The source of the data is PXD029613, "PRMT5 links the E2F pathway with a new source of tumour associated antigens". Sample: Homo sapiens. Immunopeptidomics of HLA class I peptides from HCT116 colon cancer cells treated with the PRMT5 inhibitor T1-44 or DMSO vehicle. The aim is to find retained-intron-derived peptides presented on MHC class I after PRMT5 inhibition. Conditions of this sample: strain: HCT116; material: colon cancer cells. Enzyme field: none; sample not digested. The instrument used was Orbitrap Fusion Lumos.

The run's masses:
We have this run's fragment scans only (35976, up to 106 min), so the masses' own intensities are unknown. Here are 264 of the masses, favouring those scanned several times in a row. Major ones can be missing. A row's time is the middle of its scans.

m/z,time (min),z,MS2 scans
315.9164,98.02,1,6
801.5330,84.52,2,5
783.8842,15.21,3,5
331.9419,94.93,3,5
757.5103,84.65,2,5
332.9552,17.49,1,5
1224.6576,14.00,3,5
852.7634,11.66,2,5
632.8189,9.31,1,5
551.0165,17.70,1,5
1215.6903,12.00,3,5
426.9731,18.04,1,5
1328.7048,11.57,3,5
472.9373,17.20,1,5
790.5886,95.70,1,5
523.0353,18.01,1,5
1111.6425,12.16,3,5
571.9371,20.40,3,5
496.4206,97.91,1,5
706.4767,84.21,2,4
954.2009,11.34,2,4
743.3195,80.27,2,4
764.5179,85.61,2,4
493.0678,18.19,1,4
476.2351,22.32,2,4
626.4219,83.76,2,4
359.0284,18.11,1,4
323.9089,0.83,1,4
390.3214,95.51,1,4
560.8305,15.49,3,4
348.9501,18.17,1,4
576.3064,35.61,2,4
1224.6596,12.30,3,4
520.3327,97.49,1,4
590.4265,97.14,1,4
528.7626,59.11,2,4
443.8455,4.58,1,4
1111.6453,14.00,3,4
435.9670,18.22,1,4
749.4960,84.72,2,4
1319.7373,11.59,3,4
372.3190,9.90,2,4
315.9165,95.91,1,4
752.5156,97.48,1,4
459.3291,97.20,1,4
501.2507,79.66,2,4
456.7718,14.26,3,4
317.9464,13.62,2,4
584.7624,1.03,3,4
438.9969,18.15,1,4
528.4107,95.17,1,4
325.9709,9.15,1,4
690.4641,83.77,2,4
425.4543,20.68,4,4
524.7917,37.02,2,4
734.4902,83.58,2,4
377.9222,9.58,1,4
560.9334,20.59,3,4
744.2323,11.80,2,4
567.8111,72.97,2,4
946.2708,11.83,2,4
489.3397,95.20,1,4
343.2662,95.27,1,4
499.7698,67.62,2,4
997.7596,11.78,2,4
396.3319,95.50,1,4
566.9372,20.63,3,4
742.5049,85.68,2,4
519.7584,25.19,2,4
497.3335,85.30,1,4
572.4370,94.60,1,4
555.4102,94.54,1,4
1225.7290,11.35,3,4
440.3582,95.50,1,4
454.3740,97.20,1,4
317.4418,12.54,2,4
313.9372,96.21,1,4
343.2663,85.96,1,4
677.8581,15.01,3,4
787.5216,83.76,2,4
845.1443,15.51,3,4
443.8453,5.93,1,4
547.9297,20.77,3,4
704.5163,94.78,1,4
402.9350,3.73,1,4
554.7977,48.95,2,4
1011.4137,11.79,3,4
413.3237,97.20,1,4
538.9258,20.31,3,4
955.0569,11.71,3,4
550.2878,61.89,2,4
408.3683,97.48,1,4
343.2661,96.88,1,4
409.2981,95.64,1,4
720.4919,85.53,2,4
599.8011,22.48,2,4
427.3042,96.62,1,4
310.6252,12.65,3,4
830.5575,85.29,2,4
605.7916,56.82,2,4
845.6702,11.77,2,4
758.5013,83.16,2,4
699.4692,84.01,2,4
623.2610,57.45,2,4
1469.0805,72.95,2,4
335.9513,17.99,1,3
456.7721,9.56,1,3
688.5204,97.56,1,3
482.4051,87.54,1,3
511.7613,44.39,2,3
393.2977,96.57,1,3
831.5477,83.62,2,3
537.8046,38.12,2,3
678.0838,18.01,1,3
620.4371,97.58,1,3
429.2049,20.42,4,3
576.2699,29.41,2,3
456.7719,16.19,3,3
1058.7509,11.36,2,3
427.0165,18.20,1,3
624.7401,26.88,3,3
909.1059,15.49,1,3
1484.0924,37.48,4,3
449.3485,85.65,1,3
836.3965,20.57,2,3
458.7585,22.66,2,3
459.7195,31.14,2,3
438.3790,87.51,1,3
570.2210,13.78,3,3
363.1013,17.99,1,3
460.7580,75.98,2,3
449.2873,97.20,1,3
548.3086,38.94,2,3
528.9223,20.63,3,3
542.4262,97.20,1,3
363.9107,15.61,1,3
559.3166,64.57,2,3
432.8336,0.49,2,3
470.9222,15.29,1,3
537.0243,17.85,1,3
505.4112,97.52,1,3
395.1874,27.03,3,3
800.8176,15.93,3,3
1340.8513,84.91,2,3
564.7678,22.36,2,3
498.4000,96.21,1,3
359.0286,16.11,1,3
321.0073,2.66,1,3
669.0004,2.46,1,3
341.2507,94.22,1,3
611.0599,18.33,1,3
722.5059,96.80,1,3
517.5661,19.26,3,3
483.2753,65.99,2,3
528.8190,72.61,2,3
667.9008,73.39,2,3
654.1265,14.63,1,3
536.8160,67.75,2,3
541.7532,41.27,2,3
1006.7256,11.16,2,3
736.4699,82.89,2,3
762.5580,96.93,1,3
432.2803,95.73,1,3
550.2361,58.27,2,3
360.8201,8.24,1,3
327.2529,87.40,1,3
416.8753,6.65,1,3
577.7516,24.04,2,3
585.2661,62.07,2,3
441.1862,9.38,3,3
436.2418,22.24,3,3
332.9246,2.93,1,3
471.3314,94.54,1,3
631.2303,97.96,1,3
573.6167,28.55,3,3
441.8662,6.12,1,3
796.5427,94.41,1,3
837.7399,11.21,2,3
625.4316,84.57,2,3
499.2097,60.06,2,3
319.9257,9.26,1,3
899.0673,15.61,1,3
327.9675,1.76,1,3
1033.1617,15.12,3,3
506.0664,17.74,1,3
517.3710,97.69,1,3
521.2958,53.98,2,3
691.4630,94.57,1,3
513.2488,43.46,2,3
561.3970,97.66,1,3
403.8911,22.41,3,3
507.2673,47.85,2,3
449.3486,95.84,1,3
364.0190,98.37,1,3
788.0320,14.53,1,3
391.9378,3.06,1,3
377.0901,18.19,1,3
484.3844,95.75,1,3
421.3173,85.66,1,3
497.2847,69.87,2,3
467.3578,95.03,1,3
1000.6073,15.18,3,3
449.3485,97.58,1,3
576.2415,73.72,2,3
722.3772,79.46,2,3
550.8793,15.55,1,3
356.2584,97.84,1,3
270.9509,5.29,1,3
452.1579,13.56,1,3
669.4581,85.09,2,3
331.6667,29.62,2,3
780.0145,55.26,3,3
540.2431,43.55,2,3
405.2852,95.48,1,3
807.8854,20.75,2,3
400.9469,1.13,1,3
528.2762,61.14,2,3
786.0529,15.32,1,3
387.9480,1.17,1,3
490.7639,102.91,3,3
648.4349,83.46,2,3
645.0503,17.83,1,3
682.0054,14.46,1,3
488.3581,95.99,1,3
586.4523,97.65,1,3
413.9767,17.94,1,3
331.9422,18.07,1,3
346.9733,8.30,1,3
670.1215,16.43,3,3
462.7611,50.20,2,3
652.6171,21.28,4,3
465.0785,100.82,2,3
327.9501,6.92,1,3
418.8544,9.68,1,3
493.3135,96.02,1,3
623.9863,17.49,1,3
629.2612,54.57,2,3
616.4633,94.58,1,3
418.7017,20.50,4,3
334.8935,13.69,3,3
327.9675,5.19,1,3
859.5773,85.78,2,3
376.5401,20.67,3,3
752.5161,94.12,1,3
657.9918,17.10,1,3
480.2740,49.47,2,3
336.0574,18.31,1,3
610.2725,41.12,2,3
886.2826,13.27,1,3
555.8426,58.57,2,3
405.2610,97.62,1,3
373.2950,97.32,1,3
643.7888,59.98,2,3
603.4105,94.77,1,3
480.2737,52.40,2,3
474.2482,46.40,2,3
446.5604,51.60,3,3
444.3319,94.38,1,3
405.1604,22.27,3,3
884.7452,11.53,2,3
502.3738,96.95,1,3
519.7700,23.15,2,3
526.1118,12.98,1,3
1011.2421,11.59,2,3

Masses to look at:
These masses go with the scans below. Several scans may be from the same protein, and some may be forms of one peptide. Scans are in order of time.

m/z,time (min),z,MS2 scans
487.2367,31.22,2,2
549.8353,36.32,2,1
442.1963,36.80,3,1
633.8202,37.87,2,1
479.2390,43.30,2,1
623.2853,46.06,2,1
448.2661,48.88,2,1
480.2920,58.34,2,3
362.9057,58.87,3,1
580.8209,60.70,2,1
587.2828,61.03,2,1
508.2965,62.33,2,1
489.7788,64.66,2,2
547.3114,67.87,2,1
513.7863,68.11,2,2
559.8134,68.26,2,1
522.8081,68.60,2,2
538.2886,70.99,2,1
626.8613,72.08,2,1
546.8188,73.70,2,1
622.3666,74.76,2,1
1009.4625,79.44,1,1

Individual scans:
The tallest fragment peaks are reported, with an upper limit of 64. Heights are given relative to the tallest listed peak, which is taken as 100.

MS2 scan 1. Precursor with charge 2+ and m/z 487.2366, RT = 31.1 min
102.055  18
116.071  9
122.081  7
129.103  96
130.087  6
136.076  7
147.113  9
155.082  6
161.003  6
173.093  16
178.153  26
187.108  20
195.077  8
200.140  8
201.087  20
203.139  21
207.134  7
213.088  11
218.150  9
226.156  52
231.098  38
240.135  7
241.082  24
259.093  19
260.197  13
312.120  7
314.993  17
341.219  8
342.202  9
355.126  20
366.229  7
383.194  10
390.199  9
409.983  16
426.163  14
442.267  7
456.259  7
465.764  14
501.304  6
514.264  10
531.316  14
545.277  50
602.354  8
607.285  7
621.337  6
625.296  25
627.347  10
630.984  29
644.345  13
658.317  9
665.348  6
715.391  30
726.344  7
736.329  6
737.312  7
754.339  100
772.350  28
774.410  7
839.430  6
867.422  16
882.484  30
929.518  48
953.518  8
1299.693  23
Sequences that fit: {"EEAVGM[+15.9949]PKP": "very strong"}
From: Rho guanine nucleotide exchange factor 40 (ARHGEF40, Q8TER5)
Fragment ions: 102.055 -> a1; 116.071 -> y1; 226.156 -> y2-H2O; 231.098 -> a2; 241.082 -> b2-H2O; 259.093 -> b2; 312.120 -> b3-H2O; 341.219 -> y3; 545.277 -> y5; 644.345 -> y6

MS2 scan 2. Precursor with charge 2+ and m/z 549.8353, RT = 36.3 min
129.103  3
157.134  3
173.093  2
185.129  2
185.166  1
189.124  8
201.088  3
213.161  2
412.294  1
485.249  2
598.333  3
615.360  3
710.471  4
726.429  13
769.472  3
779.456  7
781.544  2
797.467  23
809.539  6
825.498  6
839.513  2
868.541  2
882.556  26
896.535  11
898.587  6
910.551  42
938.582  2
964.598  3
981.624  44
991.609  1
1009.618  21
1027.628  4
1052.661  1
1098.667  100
Sequences that fit: {"AEQRLKAIVA": "very strong"}
From: Conserved oligomeric Golgi complex subunit 4 (COG4, Q9H9E3)
Fragment ions: 173.093 -> a2; 189.124 -> y2; 201.088 -> b2; 412.294 -> internal KAIV; 485.249 -> b4; 598.333 -> b5; 726.429 -> b6; 769.472 -> a7; 779.456 -> b7-H2O; 797.467 -> b7; 882.556 -> a8; 898.587 -> y8; 910.551 -> b8; 981.624 -> a9; 991.609 -> b9-H2O; 1009.618 -> b9; 1027.628 -> y9; 1098.667 -> parent

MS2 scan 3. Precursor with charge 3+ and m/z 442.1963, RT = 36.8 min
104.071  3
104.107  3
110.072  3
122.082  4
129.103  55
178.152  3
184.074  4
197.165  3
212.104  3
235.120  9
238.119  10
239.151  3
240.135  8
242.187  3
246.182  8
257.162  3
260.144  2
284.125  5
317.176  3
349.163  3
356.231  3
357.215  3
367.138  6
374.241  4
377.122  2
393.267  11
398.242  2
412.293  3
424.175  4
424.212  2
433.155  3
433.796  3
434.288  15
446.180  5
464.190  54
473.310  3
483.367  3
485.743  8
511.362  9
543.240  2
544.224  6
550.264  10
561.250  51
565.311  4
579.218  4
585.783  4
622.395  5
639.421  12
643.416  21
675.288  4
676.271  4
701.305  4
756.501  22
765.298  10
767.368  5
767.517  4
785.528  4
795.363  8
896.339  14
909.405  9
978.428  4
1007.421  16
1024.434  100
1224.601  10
Sequences that fit: {"KMWDPHNDPNA": "very strong"}
From: U1 small nuclear ribonucleoprotein 70 kDa (SNRNP70, P08621)
Fragment ions: 110.072 -> imm(H); 260.144 -> b2; 284.125 -> y3-NH3; 349.163 -> internal PHN; 367.138 -> internal HND; 433.155 -> internal MWD; 464.190 -> internal DPHN; 543.240 -> b4-H2O; 544.224 -> b4-NH3; 561.250 -> b4; 675.288 -> internal PHNDPN; 767.368 -> a6; 795.363 -> b6; 909.405 -> b7; 1024.434 -> b8
Probable second peptide in the scan: KLGLVQKV [z=2] - 242.187 -> b2; 246.182 -> y2; 374.241 -> y3; 412.293 -> b4; 473.310 -> y4; 511.362 -> b5; 639.421 -> b6; 643.416 -> y6; 756.501 -> y7; 767.517 -> b7

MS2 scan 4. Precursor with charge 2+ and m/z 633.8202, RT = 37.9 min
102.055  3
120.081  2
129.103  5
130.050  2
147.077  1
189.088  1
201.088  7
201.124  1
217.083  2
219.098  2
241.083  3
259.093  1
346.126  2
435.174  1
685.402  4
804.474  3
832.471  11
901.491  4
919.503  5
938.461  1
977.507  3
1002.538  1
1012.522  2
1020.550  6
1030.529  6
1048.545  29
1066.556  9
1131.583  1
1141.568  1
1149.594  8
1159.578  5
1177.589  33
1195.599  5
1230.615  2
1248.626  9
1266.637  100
Sequences that fit: {"AEKRSLFSEEA": "very strong"}
From: Steroid receptor RNA activator 1 (SRA1, Q9HD15)
Fragment ions: 102.055 -> imm(E); 120.081 -> imm(F); 189.088 -> internal SE-CO; 201.088 -> b2; 201.124 -> internal SL; 217.083 -> internal SE; 219.098 -> y2; 241.083 -> internal EE-H2O; 259.093 -> internal EE; 346.126 -> internal SEE; 435.174 -> y4; 685.402 -> b6; 804.474 -> a7; 832.471 -> b7; 901.491 -> b8-H2O; 919.503 -> b8; 938.461 -> y8; 1020.550 -> a9; 1030.529 -> b9-H2O; 1048.545 -> b9; 1066.556 -> y9; 1149.594 -> a10; 1159.578 -> b10-H2O; 1177.589 -> b10; 1195.599 -> y10; 1266.637 -> parent

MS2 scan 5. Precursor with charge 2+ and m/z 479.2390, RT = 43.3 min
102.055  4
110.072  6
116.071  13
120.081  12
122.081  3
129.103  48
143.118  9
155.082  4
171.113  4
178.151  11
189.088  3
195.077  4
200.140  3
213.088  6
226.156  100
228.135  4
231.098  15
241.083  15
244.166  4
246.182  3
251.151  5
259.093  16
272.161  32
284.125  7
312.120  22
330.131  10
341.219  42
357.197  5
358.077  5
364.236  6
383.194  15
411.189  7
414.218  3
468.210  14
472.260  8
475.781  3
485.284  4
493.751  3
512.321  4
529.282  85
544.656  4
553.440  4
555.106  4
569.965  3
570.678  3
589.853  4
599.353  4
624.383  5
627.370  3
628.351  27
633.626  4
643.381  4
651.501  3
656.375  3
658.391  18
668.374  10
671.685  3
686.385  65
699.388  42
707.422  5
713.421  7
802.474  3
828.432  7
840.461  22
Compared with scan 1, the neutral mass is about 16.00 Da lighter. Recurring here: that scan's b2, y1 and y3. Shifted by that mass: scan 1's y5 to 529.282, y6 to 628.351.
Sequences that fit: {"EEAVGMPKP": "very strong"}
From: Rho guanine nucleotide exchange factor 40 (ARHGEF40, Q8TER5)
Fragment ions: 102.055 -> a1; 116.071 -> y1; 143.118 -> internal AV-CO; 171.113 -> internal AV; 226.156 -> y2-H2O; 228.135 -> internal AVG; 231.098 -> a2; 241.083 -> b2-H2O; 244.166 -> y2; 259.093 -> b2; 312.120 -> b3-H2O; 330.131 -> b3; 341.219 -> y3; 357.197 -> internal MPK; 411.189 -> b4-H2O; 414.218 -> internal GMPK; 468.210 -> b5-H2O; 472.260 -> y4; 529.282 -> y5; 628.351 -> y6; 699.388 -> y7; 828.432 -> y8

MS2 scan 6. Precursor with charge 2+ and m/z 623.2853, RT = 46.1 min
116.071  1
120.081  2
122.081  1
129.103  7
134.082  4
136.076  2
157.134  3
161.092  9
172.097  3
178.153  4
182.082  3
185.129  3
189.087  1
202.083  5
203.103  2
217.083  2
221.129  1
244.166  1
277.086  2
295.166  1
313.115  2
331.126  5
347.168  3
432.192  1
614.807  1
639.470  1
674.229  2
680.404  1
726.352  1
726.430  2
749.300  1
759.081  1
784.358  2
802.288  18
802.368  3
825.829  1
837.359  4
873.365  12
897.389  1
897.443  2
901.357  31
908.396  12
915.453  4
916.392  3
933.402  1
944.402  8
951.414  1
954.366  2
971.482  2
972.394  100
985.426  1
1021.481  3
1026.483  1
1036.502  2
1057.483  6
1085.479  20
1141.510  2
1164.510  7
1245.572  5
Sequences that fit: {"M[+15.9949]EEMHQVAIAA": "strong", "MEEM[+15.9949]HQVAIAA": "very weak"}
Positional isomers that this scan does not fully resolve.
From: Nuclear pore complex protein Nup85 (NUP85, Q9BW27)
Fragment ions under the best match: 157.134 -> internal AI-CO; 161.092 -> y2; 185.129 -> internal AI; 277.086 -> b2; 674.229 -> b5; 802.288 -> b6; 837.359 -> b7-CH4SO; 873.365 -> a7; 901.357 -> b7; 908.396 -> b8-CH4SO; 944.402 -> a8; 972.394 -> b8; 1021.481 -> b9-CH4SO; 1057.483 -> a9; 1085.479 -> b9; 1245.572 -> parent

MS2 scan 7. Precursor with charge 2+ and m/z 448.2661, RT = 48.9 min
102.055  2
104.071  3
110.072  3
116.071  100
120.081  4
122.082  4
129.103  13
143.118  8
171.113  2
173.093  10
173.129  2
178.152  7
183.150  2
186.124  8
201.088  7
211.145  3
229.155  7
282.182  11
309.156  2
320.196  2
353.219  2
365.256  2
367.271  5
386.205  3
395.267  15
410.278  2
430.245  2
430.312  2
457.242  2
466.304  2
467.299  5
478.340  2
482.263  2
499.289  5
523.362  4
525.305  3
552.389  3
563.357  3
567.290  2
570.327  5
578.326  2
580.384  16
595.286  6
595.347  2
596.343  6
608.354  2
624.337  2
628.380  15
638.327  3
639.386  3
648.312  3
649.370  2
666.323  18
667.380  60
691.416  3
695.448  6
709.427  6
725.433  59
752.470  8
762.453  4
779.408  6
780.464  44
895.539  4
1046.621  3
Sequences that fit: {"AEGKPLALP": "very strong"}
From: Phosphatidylinositol 3-kinase catalytic subunit type 3 (PIK3C3, Q8NEB9)
Fragment ions: 102.055 -> imm(E); 116.071 -> y1; 173.093 -> a2; 186.124 -> internal GK; 201.088 -> b2; 211.145 -> y2-H2O; 229.155 -> y2; 282.182 -> y3-H2O; 386.205 -> b4; 395.267 -> y4-H2O; 410.278 -> internal KPLA; 596.343 -> b6; 639.386 -> a7; 649.370 -> b7-H2O; 667.380 -> b7; 695.448 -> y7; 752.470 -> a8; 762.453 -> b8-H2O; 780.464 -> b8

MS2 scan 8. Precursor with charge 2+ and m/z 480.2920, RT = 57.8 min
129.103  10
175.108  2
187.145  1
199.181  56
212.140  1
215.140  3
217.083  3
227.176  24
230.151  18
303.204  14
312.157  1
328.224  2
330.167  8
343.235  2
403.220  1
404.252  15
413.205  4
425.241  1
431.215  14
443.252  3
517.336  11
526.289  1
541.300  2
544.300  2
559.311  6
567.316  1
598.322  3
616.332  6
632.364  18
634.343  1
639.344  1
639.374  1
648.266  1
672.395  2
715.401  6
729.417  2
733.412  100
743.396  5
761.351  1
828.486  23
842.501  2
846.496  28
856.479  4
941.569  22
Sequences that fit: {"ILTDITKGV": "very strong"}
From: Elongation factor 2 (EEF2, P13639)
Fragment ions: 175.108 -> y2; 187.145 -> internal LT-CO; 199.181 -> a2; 212.140 -> internal TK-H2O; 215.140 -> internal LT; 217.083 -> internal TD; 227.176 -> b2; 230.151 -> internal TK; 303.204 -> y3; 312.157 -> internal LTD-H2O; 328.224 -> b3; 330.167 -> internal LTD; 343.235 -> internal ITK; 404.252 -> y4; 425.241 -> b4-H2O; 431.215 -> internal TDIT; 443.252 -> b4; 517.336 -> y5; 632.364 -> y6; 639.374 -> b6-H2O; 715.401 -> y7-H2O; 733.412 -> y7; 828.486 -> y8-H2O; 842.501 -> b8; 846.496 -> y8

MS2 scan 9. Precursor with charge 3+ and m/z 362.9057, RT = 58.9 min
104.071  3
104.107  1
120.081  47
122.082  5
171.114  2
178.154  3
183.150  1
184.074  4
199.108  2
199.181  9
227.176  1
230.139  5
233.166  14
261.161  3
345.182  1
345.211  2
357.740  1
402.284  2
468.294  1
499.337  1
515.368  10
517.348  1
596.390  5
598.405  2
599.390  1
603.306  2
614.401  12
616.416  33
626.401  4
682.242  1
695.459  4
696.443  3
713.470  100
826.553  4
Sequences that fit: {"FLLPTLRKV": "very strong"}
From: Leucine-rich repeat and WD repeat-containing protein 1 (LRWD1, Q9UFC0)
Fragment ions: 120.081 -> imm(F); 171.114 -> internal PT-CO; 199.108 -> internal PT; 199.181 -> internal LL-CO; 227.176 -> internal LL; 233.166 -> a2; 261.161 -> b2; 402.284 -> y3; 468.294 -> internal PTLR; 499.337 -> internal TLRK; 515.368 -> y4; 596.390 -> internal PTLRK; 598.405 -> y5-H2O; 599.390 -> y5-NH3; 616.416 -> y5; 695.459 -> y6-H2O; 696.443 -> y6-NH3; 713.470 -> y6; 826.553 -> y7

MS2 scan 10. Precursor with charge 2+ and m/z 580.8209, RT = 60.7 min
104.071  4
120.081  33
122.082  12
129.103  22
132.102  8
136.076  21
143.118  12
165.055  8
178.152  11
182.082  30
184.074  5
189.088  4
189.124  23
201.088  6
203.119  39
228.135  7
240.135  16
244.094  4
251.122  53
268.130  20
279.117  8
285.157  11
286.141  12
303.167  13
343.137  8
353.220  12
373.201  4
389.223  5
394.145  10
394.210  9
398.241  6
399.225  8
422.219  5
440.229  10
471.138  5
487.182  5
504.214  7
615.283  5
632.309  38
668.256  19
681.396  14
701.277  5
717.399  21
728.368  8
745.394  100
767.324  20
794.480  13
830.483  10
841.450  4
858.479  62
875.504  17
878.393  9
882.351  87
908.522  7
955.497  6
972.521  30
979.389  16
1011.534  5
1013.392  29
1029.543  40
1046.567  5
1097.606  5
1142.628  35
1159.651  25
Sequences that fit: {"KLM[+15.9949]NEILNGI": "very strong"}
From: Multidrug resistance-associated protein 1 (ABCC1, P33527)
Fragment ions: 132.102 -> y1; 189.124 -> y2; 285.157 -> y3-H2O; 286.141 -> y3-NH3; 303.167 -> y3; 373.201 -> b6++; 389.223 -> b3; 398.241 -> y4-H2O; 399.225 -> y4-NH3; 504.214 -> internal LM[+15.9949]NE; 615.283 -> b5-NH3; 632.309 -> b5; 681.396 -> b6-CH4SO; 717.399 -> a6; 728.368 -> b6-NH3; 745.394 -> b6; 794.480 -> b7-CH4SO; 830.483 -> a7; 841.450 -> b7-NH3; 858.479 -> b7; 908.522 -> b8-CH4SO; 955.497 -> b8-NH3; 972.521 -> b8; 1011.534 -> b9-H2O; 1029.543 -> b9

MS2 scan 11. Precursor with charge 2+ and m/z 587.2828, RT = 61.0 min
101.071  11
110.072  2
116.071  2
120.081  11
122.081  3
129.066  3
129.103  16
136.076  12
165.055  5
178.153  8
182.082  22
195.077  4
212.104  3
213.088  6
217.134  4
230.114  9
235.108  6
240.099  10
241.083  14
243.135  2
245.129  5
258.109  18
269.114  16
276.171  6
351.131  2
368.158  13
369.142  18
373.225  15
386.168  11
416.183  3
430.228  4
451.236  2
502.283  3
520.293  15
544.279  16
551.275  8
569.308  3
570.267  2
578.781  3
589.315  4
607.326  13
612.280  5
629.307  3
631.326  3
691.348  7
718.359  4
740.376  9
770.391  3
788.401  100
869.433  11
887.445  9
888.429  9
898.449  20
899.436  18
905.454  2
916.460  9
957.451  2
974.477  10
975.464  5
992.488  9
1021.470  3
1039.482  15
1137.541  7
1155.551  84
Sequences that fit: {"QEQPFKFSY": "very strong"}
From: ETS translocation variant 1 (ETV1, P50549)
Fragment ions: 101.071 -> a1; 120.081 -> imm(F); 136.076 -> imm(Y); 182.082 -> y1; 217.134 -> internal PF-CO; 230.114 -> a2; 235.108 -> internal FS; 240.099 -> b2-H2O; 241.083 -> b2-NH3; 245.129 -> internal PF; 258.109 -> b2; 269.114 -> y2; 276.171 -> internal FK; 368.158 -> b3-H2O; 369.142 -> b3-NH3; 373.225 -> internal PFK; 386.168 -> b3; 416.183 -> y3; 520.293 -> internal PFKF; 544.279 -> y4; 607.326 -> internal PFKFS; 612.280 -> b5-H2O; 691.348 -> y5; 740.376 -> b6-H2O; 770.391 -> y6-H2O; 788.401 -> y6; 887.445 -> b7-H2O; 888.429 -> b7-NH3; 898.449 -> y7-H2O; 899.436 -> y7-NH3; 905.454 -> b7; 916.460 -> y7; 974.477 -> b8-H2O; 975.464 -> b8-NH3; 992.488 -> b8

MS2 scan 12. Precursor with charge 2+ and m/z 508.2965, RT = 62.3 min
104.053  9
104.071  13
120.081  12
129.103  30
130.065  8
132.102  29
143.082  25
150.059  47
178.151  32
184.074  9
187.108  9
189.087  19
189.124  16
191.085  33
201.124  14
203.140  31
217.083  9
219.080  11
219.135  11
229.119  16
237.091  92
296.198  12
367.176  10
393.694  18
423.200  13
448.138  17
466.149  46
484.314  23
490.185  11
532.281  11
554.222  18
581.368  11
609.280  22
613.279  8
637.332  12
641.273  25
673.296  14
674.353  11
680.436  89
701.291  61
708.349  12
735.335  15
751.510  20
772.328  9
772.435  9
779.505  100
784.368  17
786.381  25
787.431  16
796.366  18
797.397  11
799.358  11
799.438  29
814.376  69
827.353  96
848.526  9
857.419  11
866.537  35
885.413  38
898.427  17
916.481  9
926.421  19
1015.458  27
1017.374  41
Sequences that fit: {"KLLEPVVSM": "very strong"}
From: Vacuolar protein sorting-associated protein 4B (VPS4B, O75351)
Fragment ions: 104.053 -> imm(M); 150.059 -> y1; 219.080 -> y2-H2O; 237.091 -> y2; 296.198 -> internal PVV; 484.314 -> b4; 532.281 -> y5; 581.368 -> b5; 680.436 -> b6; 751.510 -> a7; 779.505 -> b7; 848.526 -> b8-H2O; 866.537 -> b8

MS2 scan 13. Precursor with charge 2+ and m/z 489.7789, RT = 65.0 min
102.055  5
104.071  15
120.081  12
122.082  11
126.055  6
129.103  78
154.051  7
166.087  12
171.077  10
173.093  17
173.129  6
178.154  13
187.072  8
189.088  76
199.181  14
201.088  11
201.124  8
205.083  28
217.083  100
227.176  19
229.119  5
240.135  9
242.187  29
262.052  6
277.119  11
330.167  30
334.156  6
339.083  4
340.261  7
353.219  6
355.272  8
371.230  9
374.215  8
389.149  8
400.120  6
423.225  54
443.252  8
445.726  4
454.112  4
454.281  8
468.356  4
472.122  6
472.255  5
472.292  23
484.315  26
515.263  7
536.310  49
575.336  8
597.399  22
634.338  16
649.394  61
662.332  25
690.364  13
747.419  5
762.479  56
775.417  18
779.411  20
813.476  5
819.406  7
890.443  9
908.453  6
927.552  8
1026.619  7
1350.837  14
Sequences that fit: {"SEILLKEF": "very strong"}
From: Prolyl 3-hydroxylase OGFOD1 (OGFOD1, Q8N543)
Fragment ions: 102.055 -> imm(E); 120.081 -> imm(F); 166.087 -> y1; 189.088 -> a2; 199.181 -> internal IL-CO; 217.083 -> b2; 227.176 -> internal IL; 242.187 -> internal LK; 277.119 -> y2-H2O; 330.167 -> b3; 340.261 -> internal ILL; 353.219 -> internal LKE-H2O; 355.272 -> internal LLK; 371.230 -> internal LKE; 423.225 -> y3; 443.252 -> b4; 468.356 -> internal ILLK; 484.315 -> internal LLKE; 536.310 -> y4; 649.394 -> y5; 762.479 -> y6; 813.476 -> b7

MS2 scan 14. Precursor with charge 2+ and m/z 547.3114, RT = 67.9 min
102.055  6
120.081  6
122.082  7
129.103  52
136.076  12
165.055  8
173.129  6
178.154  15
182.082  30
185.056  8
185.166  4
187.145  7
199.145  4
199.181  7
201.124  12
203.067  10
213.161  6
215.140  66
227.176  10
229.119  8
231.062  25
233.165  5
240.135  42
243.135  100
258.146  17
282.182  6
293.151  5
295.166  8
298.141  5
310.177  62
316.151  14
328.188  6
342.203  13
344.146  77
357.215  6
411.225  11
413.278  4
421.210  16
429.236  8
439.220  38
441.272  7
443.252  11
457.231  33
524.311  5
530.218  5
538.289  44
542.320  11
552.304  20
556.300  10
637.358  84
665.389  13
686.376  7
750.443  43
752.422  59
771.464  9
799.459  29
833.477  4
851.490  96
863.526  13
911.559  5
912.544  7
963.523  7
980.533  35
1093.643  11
Sequences that fit: {"LEVSLLEKY": "very strong"}
From: Proteasome assembly chaperone 1 (PSMG1, O95456)
Fragment ions: 102.055 -> imm(E); 136.076 -> imm(Y); 173.129 -> internal SL-CO; 182.082 -> y1; 199.181 -> internal LL-CO; 201.124 -> internal SL; 215.140 -> a2; 227.176 -> internal LL; 229.119 -> internal EV; 240.135 -> internal EK-H2O; 243.135 -> b2; 258.146 -> internal EK; 293.151 -> y2-NH3; 298.141 -> internal EVS-H2O; 310.177 -> y2; 316.151 -> internal EVS; 342.203 -> b3; 411.225 -> b4-H2O; 413.278 -> internal VSLL; 421.210 -> y3-H2O; 429.236 -> b4; 439.220 -> y3; 443.252 -> internal SLLE; 524.311 -> b5-H2O; 542.320 -> b5; 552.304 -> y4; 665.389 -> y5; 752.422 -> y6; 833.477 -> y7-H2O; 851.490 -> y7; 912.544 -> b8; 980.533 -> y8
Probable second peptide in the scan: DDLLVVEKY [z=2] - 231.062 -> b2; 344.146 -> b3; 457.231 -> b4; 538.289 -> y4; 556.300 -> b5; 637.358 -> y5; 750.443 -> y6; 863.526 -> y7

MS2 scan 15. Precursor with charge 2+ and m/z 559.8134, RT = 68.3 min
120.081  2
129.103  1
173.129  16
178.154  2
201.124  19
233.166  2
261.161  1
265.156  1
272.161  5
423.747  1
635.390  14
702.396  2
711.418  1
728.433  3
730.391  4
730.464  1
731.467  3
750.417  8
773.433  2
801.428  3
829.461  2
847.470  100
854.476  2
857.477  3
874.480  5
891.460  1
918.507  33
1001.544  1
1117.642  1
Sequences that fit: {"SLAPDTRLFV": "very strong"}
From: Guanine nucleotide-binding protein G(I)/G(S)/G(T) subunit beta-1 (GNB1, P62873)
Fragment ions: 120.081 -> imm(F); 173.129 -> a2; 201.124 -> b2; 233.166 -> internal LF-CO; 261.161 -> internal LF; 265.156 -> y2; 272.161 -> b3; 635.390 -> y5; 730.391 -> internal PDTRLF; 750.417 -> y6; 829.461 -> y7-H2O; 847.470 -> y7; 854.476 -> b8; 918.507 -> y8; 1001.544 -> b9

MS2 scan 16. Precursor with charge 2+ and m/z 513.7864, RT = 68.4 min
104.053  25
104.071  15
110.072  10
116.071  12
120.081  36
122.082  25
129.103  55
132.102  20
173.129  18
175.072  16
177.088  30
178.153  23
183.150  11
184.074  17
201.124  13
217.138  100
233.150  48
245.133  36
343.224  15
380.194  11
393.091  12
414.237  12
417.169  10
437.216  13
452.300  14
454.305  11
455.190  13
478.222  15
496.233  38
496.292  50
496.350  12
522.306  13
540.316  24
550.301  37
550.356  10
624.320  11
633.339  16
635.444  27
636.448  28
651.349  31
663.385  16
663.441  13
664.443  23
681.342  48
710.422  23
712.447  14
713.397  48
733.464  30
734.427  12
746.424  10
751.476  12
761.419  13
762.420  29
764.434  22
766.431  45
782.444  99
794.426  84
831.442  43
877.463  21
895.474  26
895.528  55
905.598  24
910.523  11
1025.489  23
Sequences that fit: {"MLLEHGITL": "very strong"}
From: 1-phosphatidylinositol 3-phosphate 5-kinase (PIKFYVE, Q9Y2I7)
Fragment ions: 104.053 -> imm(M); 110.072 -> imm(H); 132.102 -> y1; 217.138 -> a2; 233.150 -> y2; 245.133 -> b2; 380.194 -> internal LEH; 437.216 -> internal LEHG; 522.306 -> y5-H2O; 540.316 -> y5; 624.320 -> b5; 651.349 -> y6-H2O; 681.342 -> b6; 764.434 -> y7-H2O; 766.431 -> a7; 782.444 -> y7; 794.426 -> b7; 877.463 -> b8-H2O; 895.474 -> b8; 895.528 -> y8

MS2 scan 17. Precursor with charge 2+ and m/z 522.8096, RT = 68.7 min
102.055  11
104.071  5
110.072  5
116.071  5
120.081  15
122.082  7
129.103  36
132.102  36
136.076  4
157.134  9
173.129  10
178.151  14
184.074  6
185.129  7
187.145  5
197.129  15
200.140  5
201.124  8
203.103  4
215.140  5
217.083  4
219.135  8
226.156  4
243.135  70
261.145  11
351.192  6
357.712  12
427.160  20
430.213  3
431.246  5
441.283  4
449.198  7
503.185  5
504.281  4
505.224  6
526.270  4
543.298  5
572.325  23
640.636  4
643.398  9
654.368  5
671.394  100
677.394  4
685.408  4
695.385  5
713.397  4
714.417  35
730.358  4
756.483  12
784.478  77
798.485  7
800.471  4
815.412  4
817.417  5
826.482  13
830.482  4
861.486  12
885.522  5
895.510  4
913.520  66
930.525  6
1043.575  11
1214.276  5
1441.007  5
Sequences that fit: {"KLQAMVIEI": "very strong"}
From: Cyclic AMP-responsive element-binding protein 3 (CREB3, O43889)
Fragment ions: 102.055 -> imm(E); 132.102 -> y1; 243.135 -> y2-H2O; 261.145 -> y2; 430.213 -> internal QAMV; 441.283 -> b4; 572.325 -> b5; 643.398 -> a6; 654.368 -> b6-NH3; 671.394 -> b6; 756.483 -> a7; 784.478 -> b7; 885.522 -> a8; 895.510 -> b8-H2O; 913.520 -> b8

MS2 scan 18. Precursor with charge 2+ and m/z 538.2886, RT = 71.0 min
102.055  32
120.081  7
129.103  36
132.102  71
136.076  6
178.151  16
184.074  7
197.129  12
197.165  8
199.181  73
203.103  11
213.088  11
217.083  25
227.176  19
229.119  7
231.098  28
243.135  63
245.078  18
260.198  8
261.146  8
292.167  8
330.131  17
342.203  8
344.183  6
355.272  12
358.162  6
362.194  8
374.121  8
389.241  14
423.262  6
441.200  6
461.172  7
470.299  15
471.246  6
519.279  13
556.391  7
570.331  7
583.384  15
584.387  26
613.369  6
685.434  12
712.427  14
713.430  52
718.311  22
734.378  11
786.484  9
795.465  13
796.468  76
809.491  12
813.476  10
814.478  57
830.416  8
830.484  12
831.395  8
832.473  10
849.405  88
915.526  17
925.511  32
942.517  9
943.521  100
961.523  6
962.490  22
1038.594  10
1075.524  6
Sequences that fit: {"IIDDVMKEL": "very strong"}
From: Centrosomal protein of 76 kDa (CEP76, Q8TAP6)
Fragment ions: 102.055 -> imm(E); 132.102 -> y1; 199.181 -> a2; 227.176 -> b2; 243.135 -> y2-H2O; 261.146 -> y2; 330.131 -> internal DDV; 342.203 -> b3; 389.241 -> y3; 461.172 -> internal DDVM; 734.378 -> y6; 831.395 -> y7-H2O; 849.405 -> y7; 962.490 -> y8

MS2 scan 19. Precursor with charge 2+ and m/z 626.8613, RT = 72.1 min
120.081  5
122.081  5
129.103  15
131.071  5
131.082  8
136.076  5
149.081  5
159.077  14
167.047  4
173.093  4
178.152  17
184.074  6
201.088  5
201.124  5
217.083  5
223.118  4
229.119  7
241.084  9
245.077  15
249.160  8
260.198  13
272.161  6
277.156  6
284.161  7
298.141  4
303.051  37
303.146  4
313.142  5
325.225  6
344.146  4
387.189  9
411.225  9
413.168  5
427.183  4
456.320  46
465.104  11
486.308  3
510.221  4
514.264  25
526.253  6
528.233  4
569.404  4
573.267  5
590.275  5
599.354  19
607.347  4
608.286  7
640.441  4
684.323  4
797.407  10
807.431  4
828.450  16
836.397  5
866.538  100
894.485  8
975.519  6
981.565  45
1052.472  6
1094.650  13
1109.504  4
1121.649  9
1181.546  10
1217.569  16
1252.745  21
Sequences that fit: {"SAIDPEAIPVKL": "very strong"}
From: Polyamine-transporting ATPase 13A3 (ATP13A3, Q9H7F0)
Fragment ions: 131.082 -> a2; 159.077 -> b2; 173.093 -> internal EA-CO; 201.088 -> internal EA; 201.124 -> internal ID-CO; 229.119 -> internal ID; 260.198 -> y2; 272.161 -> b3; 298.141 -> internal PEA; 325.225 -> internal PVK; 387.189 -> b4; 411.225 -> internal PEAI; 413.168 -> internal DPEA; 456.320 -> y4; 569.404 -> y5; 607.347 -> internal PEAIPV; 640.441 -> y6; 684.323 -> b7; 797.407 -> b8; 866.538 -> y8; 975.519 -> b10-H2O; 981.565 -> y9; 1094.650 -> y10

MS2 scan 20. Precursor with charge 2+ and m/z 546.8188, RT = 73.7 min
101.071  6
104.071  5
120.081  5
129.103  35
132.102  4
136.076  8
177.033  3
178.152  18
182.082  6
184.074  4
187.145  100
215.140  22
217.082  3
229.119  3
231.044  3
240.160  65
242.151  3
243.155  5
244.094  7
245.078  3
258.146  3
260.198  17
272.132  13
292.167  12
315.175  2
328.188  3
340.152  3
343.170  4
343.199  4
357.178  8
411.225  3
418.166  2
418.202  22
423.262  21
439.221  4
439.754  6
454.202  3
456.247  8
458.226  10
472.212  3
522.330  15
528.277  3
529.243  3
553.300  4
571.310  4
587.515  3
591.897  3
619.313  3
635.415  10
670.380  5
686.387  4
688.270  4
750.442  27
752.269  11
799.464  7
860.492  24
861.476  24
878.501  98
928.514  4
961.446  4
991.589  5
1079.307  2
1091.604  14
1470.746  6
Sequences that fit: {"TLQDIVYKL": "very strong"}
From: Polycomb group RING finger protein 2 (PCGF2, P35227) (or a close relative)
Fragment ions: 101.071 -> imm(Q); 132.102 -> y1; 136.076 -> imm(Y); 187.145 -> a2; 215.140 -> b2; 229.119 -> internal DI; 242.151 -> internal LQ; 244.094 -> internal QD; 260.198 -> y2; 292.167 -> internal YK; 328.188 -> internal DIV; 343.199 -> b3; 357.178 -> internal LQD; 423.262 -> y3; 439.754 -> y7++; 456.247 -> internal QDIV; 458.226 -> b4; 522.330 -> y4; 553.300 -> b5-H2O; 571.310 -> b5; 635.415 -> y5; 670.380 -> b6; 750.442 -> y6; 860.492 -> y7-H2O; 861.476 -> y7-NH3; 878.501 -> y7; 991.589 -> y8

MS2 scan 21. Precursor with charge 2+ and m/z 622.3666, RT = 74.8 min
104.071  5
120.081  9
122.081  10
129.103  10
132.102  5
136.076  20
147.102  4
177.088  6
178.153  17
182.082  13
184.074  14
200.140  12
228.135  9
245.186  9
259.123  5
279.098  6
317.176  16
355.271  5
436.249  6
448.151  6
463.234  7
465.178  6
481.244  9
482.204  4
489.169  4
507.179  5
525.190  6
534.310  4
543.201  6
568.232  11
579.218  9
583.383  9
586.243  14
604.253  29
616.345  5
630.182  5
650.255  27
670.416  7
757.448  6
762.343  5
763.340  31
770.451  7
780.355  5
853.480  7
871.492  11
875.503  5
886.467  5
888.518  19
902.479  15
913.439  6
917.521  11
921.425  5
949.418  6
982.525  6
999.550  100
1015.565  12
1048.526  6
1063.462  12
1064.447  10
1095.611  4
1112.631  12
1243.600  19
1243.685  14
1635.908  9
Sequences that fit: {"KLLDLSSNQLI": "very strong"}
From: Tubulin-specific chaperone E (TBCE, Q15813)
Fragment ions: 132.102 -> y1; 245.186 -> y2; 355.271 -> b3; 436.249 -> b8++; 583.383 -> b5; 670.416 -> b6; 757.448 -> b7; 853.480 -> b8-H2O; 871.492 -> b8; 982.525 -> b9-NH3; 999.550 -> b9; 1095.611 -> b10-NH3; 1112.631 -> b10

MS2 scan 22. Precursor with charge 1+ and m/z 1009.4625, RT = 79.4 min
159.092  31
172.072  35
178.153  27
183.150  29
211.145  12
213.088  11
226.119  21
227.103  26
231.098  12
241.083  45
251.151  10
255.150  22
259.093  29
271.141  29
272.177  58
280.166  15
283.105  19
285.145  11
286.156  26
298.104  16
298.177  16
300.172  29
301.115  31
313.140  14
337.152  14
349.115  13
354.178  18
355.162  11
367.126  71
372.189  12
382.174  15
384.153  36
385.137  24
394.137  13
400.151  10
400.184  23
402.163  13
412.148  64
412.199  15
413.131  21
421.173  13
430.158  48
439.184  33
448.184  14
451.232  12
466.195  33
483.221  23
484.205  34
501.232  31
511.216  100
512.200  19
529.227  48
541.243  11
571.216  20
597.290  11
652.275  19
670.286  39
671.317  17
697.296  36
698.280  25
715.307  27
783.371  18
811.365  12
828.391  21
Sequences that fit: {"EEGNVWLY": "very strong"}
From: Leucine-rich repeat and WD repeat-containing protein 1 (LRWD1, Q9UFC0)
Fragment ions: 159.092 -> imm(W); 231.098 -> a2; 259.093 -> b2; 271.141 -> internal GNV; 283.105 -> internal EGN-H2O; 301.115 -> internal EGN; 400.184 -> internal EGNV; 402.163 -> a4; 412.148 -> b4-H2O; 413.131 -> b4-NH3; 430.158 -> b4; 501.232 -> a5; 511.216 -> b5-H2O; 512.200 -> b5-NH3; 529.227 -> b5; 697.296 -> b6-H2O; 698.280 -> b6-NH3; 715.307 -> b6; 811.365 -> b7-NH3; 828.391 -> b7

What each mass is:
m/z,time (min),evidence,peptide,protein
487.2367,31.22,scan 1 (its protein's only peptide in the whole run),EEAVGM[+15.9949]PKP,ARHGEF40 (rests on one peptide)
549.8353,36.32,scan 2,AEQRLKAIVA,COG4
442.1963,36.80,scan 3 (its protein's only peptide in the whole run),KMWDPHNDPNA,SNRNP70 (rests on one peptide)
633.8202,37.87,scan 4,AEKRSLFSEEA,SRA1
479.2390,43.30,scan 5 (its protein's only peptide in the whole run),EEAVGMPKP,ARHGEF40 (rests on one peptide)
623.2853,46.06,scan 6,M[+15.9949]EEMHQVAIAA (site uncertain),NUP85
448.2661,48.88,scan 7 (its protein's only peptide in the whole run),AEGKPLALP,PIK3C3 (rests on one peptide)
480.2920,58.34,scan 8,ILTDITKGV,EEF2
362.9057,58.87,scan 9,FLLPTLRKV,LRWD1
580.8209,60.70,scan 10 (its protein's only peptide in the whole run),KLM[+15.9949]NEILNGI,ABCC1 (rests on one peptide)
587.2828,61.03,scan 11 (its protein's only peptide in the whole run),QEQPFKFSY,ETV1 (rests on one peptide)
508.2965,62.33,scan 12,KLLEPVVSM,VPS4B
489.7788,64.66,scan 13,SEILLKEF,OGFOD1
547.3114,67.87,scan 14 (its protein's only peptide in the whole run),LEVSLLEKY,PSMG1 (rests on one peptide)
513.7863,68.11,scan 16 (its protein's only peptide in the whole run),MLLEHGITL,PIKFYVE (rests on one peptide)
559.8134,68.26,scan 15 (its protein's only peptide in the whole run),SLAPDTRLFV,GNB1 (rests on one peptide)
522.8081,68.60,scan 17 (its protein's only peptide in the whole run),KLQAMVIEI,CREB3 (rests on one peptide)
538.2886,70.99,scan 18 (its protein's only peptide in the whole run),IIDDVMKEL,CEP76 (rests on one peptide)
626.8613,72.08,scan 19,SAIDPEAIPVKL,ATP13A3
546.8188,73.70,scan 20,TLQDIVYKL,PCGF2 (or a close relative)
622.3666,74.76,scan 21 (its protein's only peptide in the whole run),KLLDLSSNQLI,TBCE (rests on one peptide)
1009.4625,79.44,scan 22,EEGNVWLY,LRWD1

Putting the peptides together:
- Scans 9 and 22: 2 peptides of Leucine-rich repeat and WD repeat-containing protein 1 (LRWD1, Q9UFC0). These scans cover residues 114-122 and 573-580 of its 647 residues.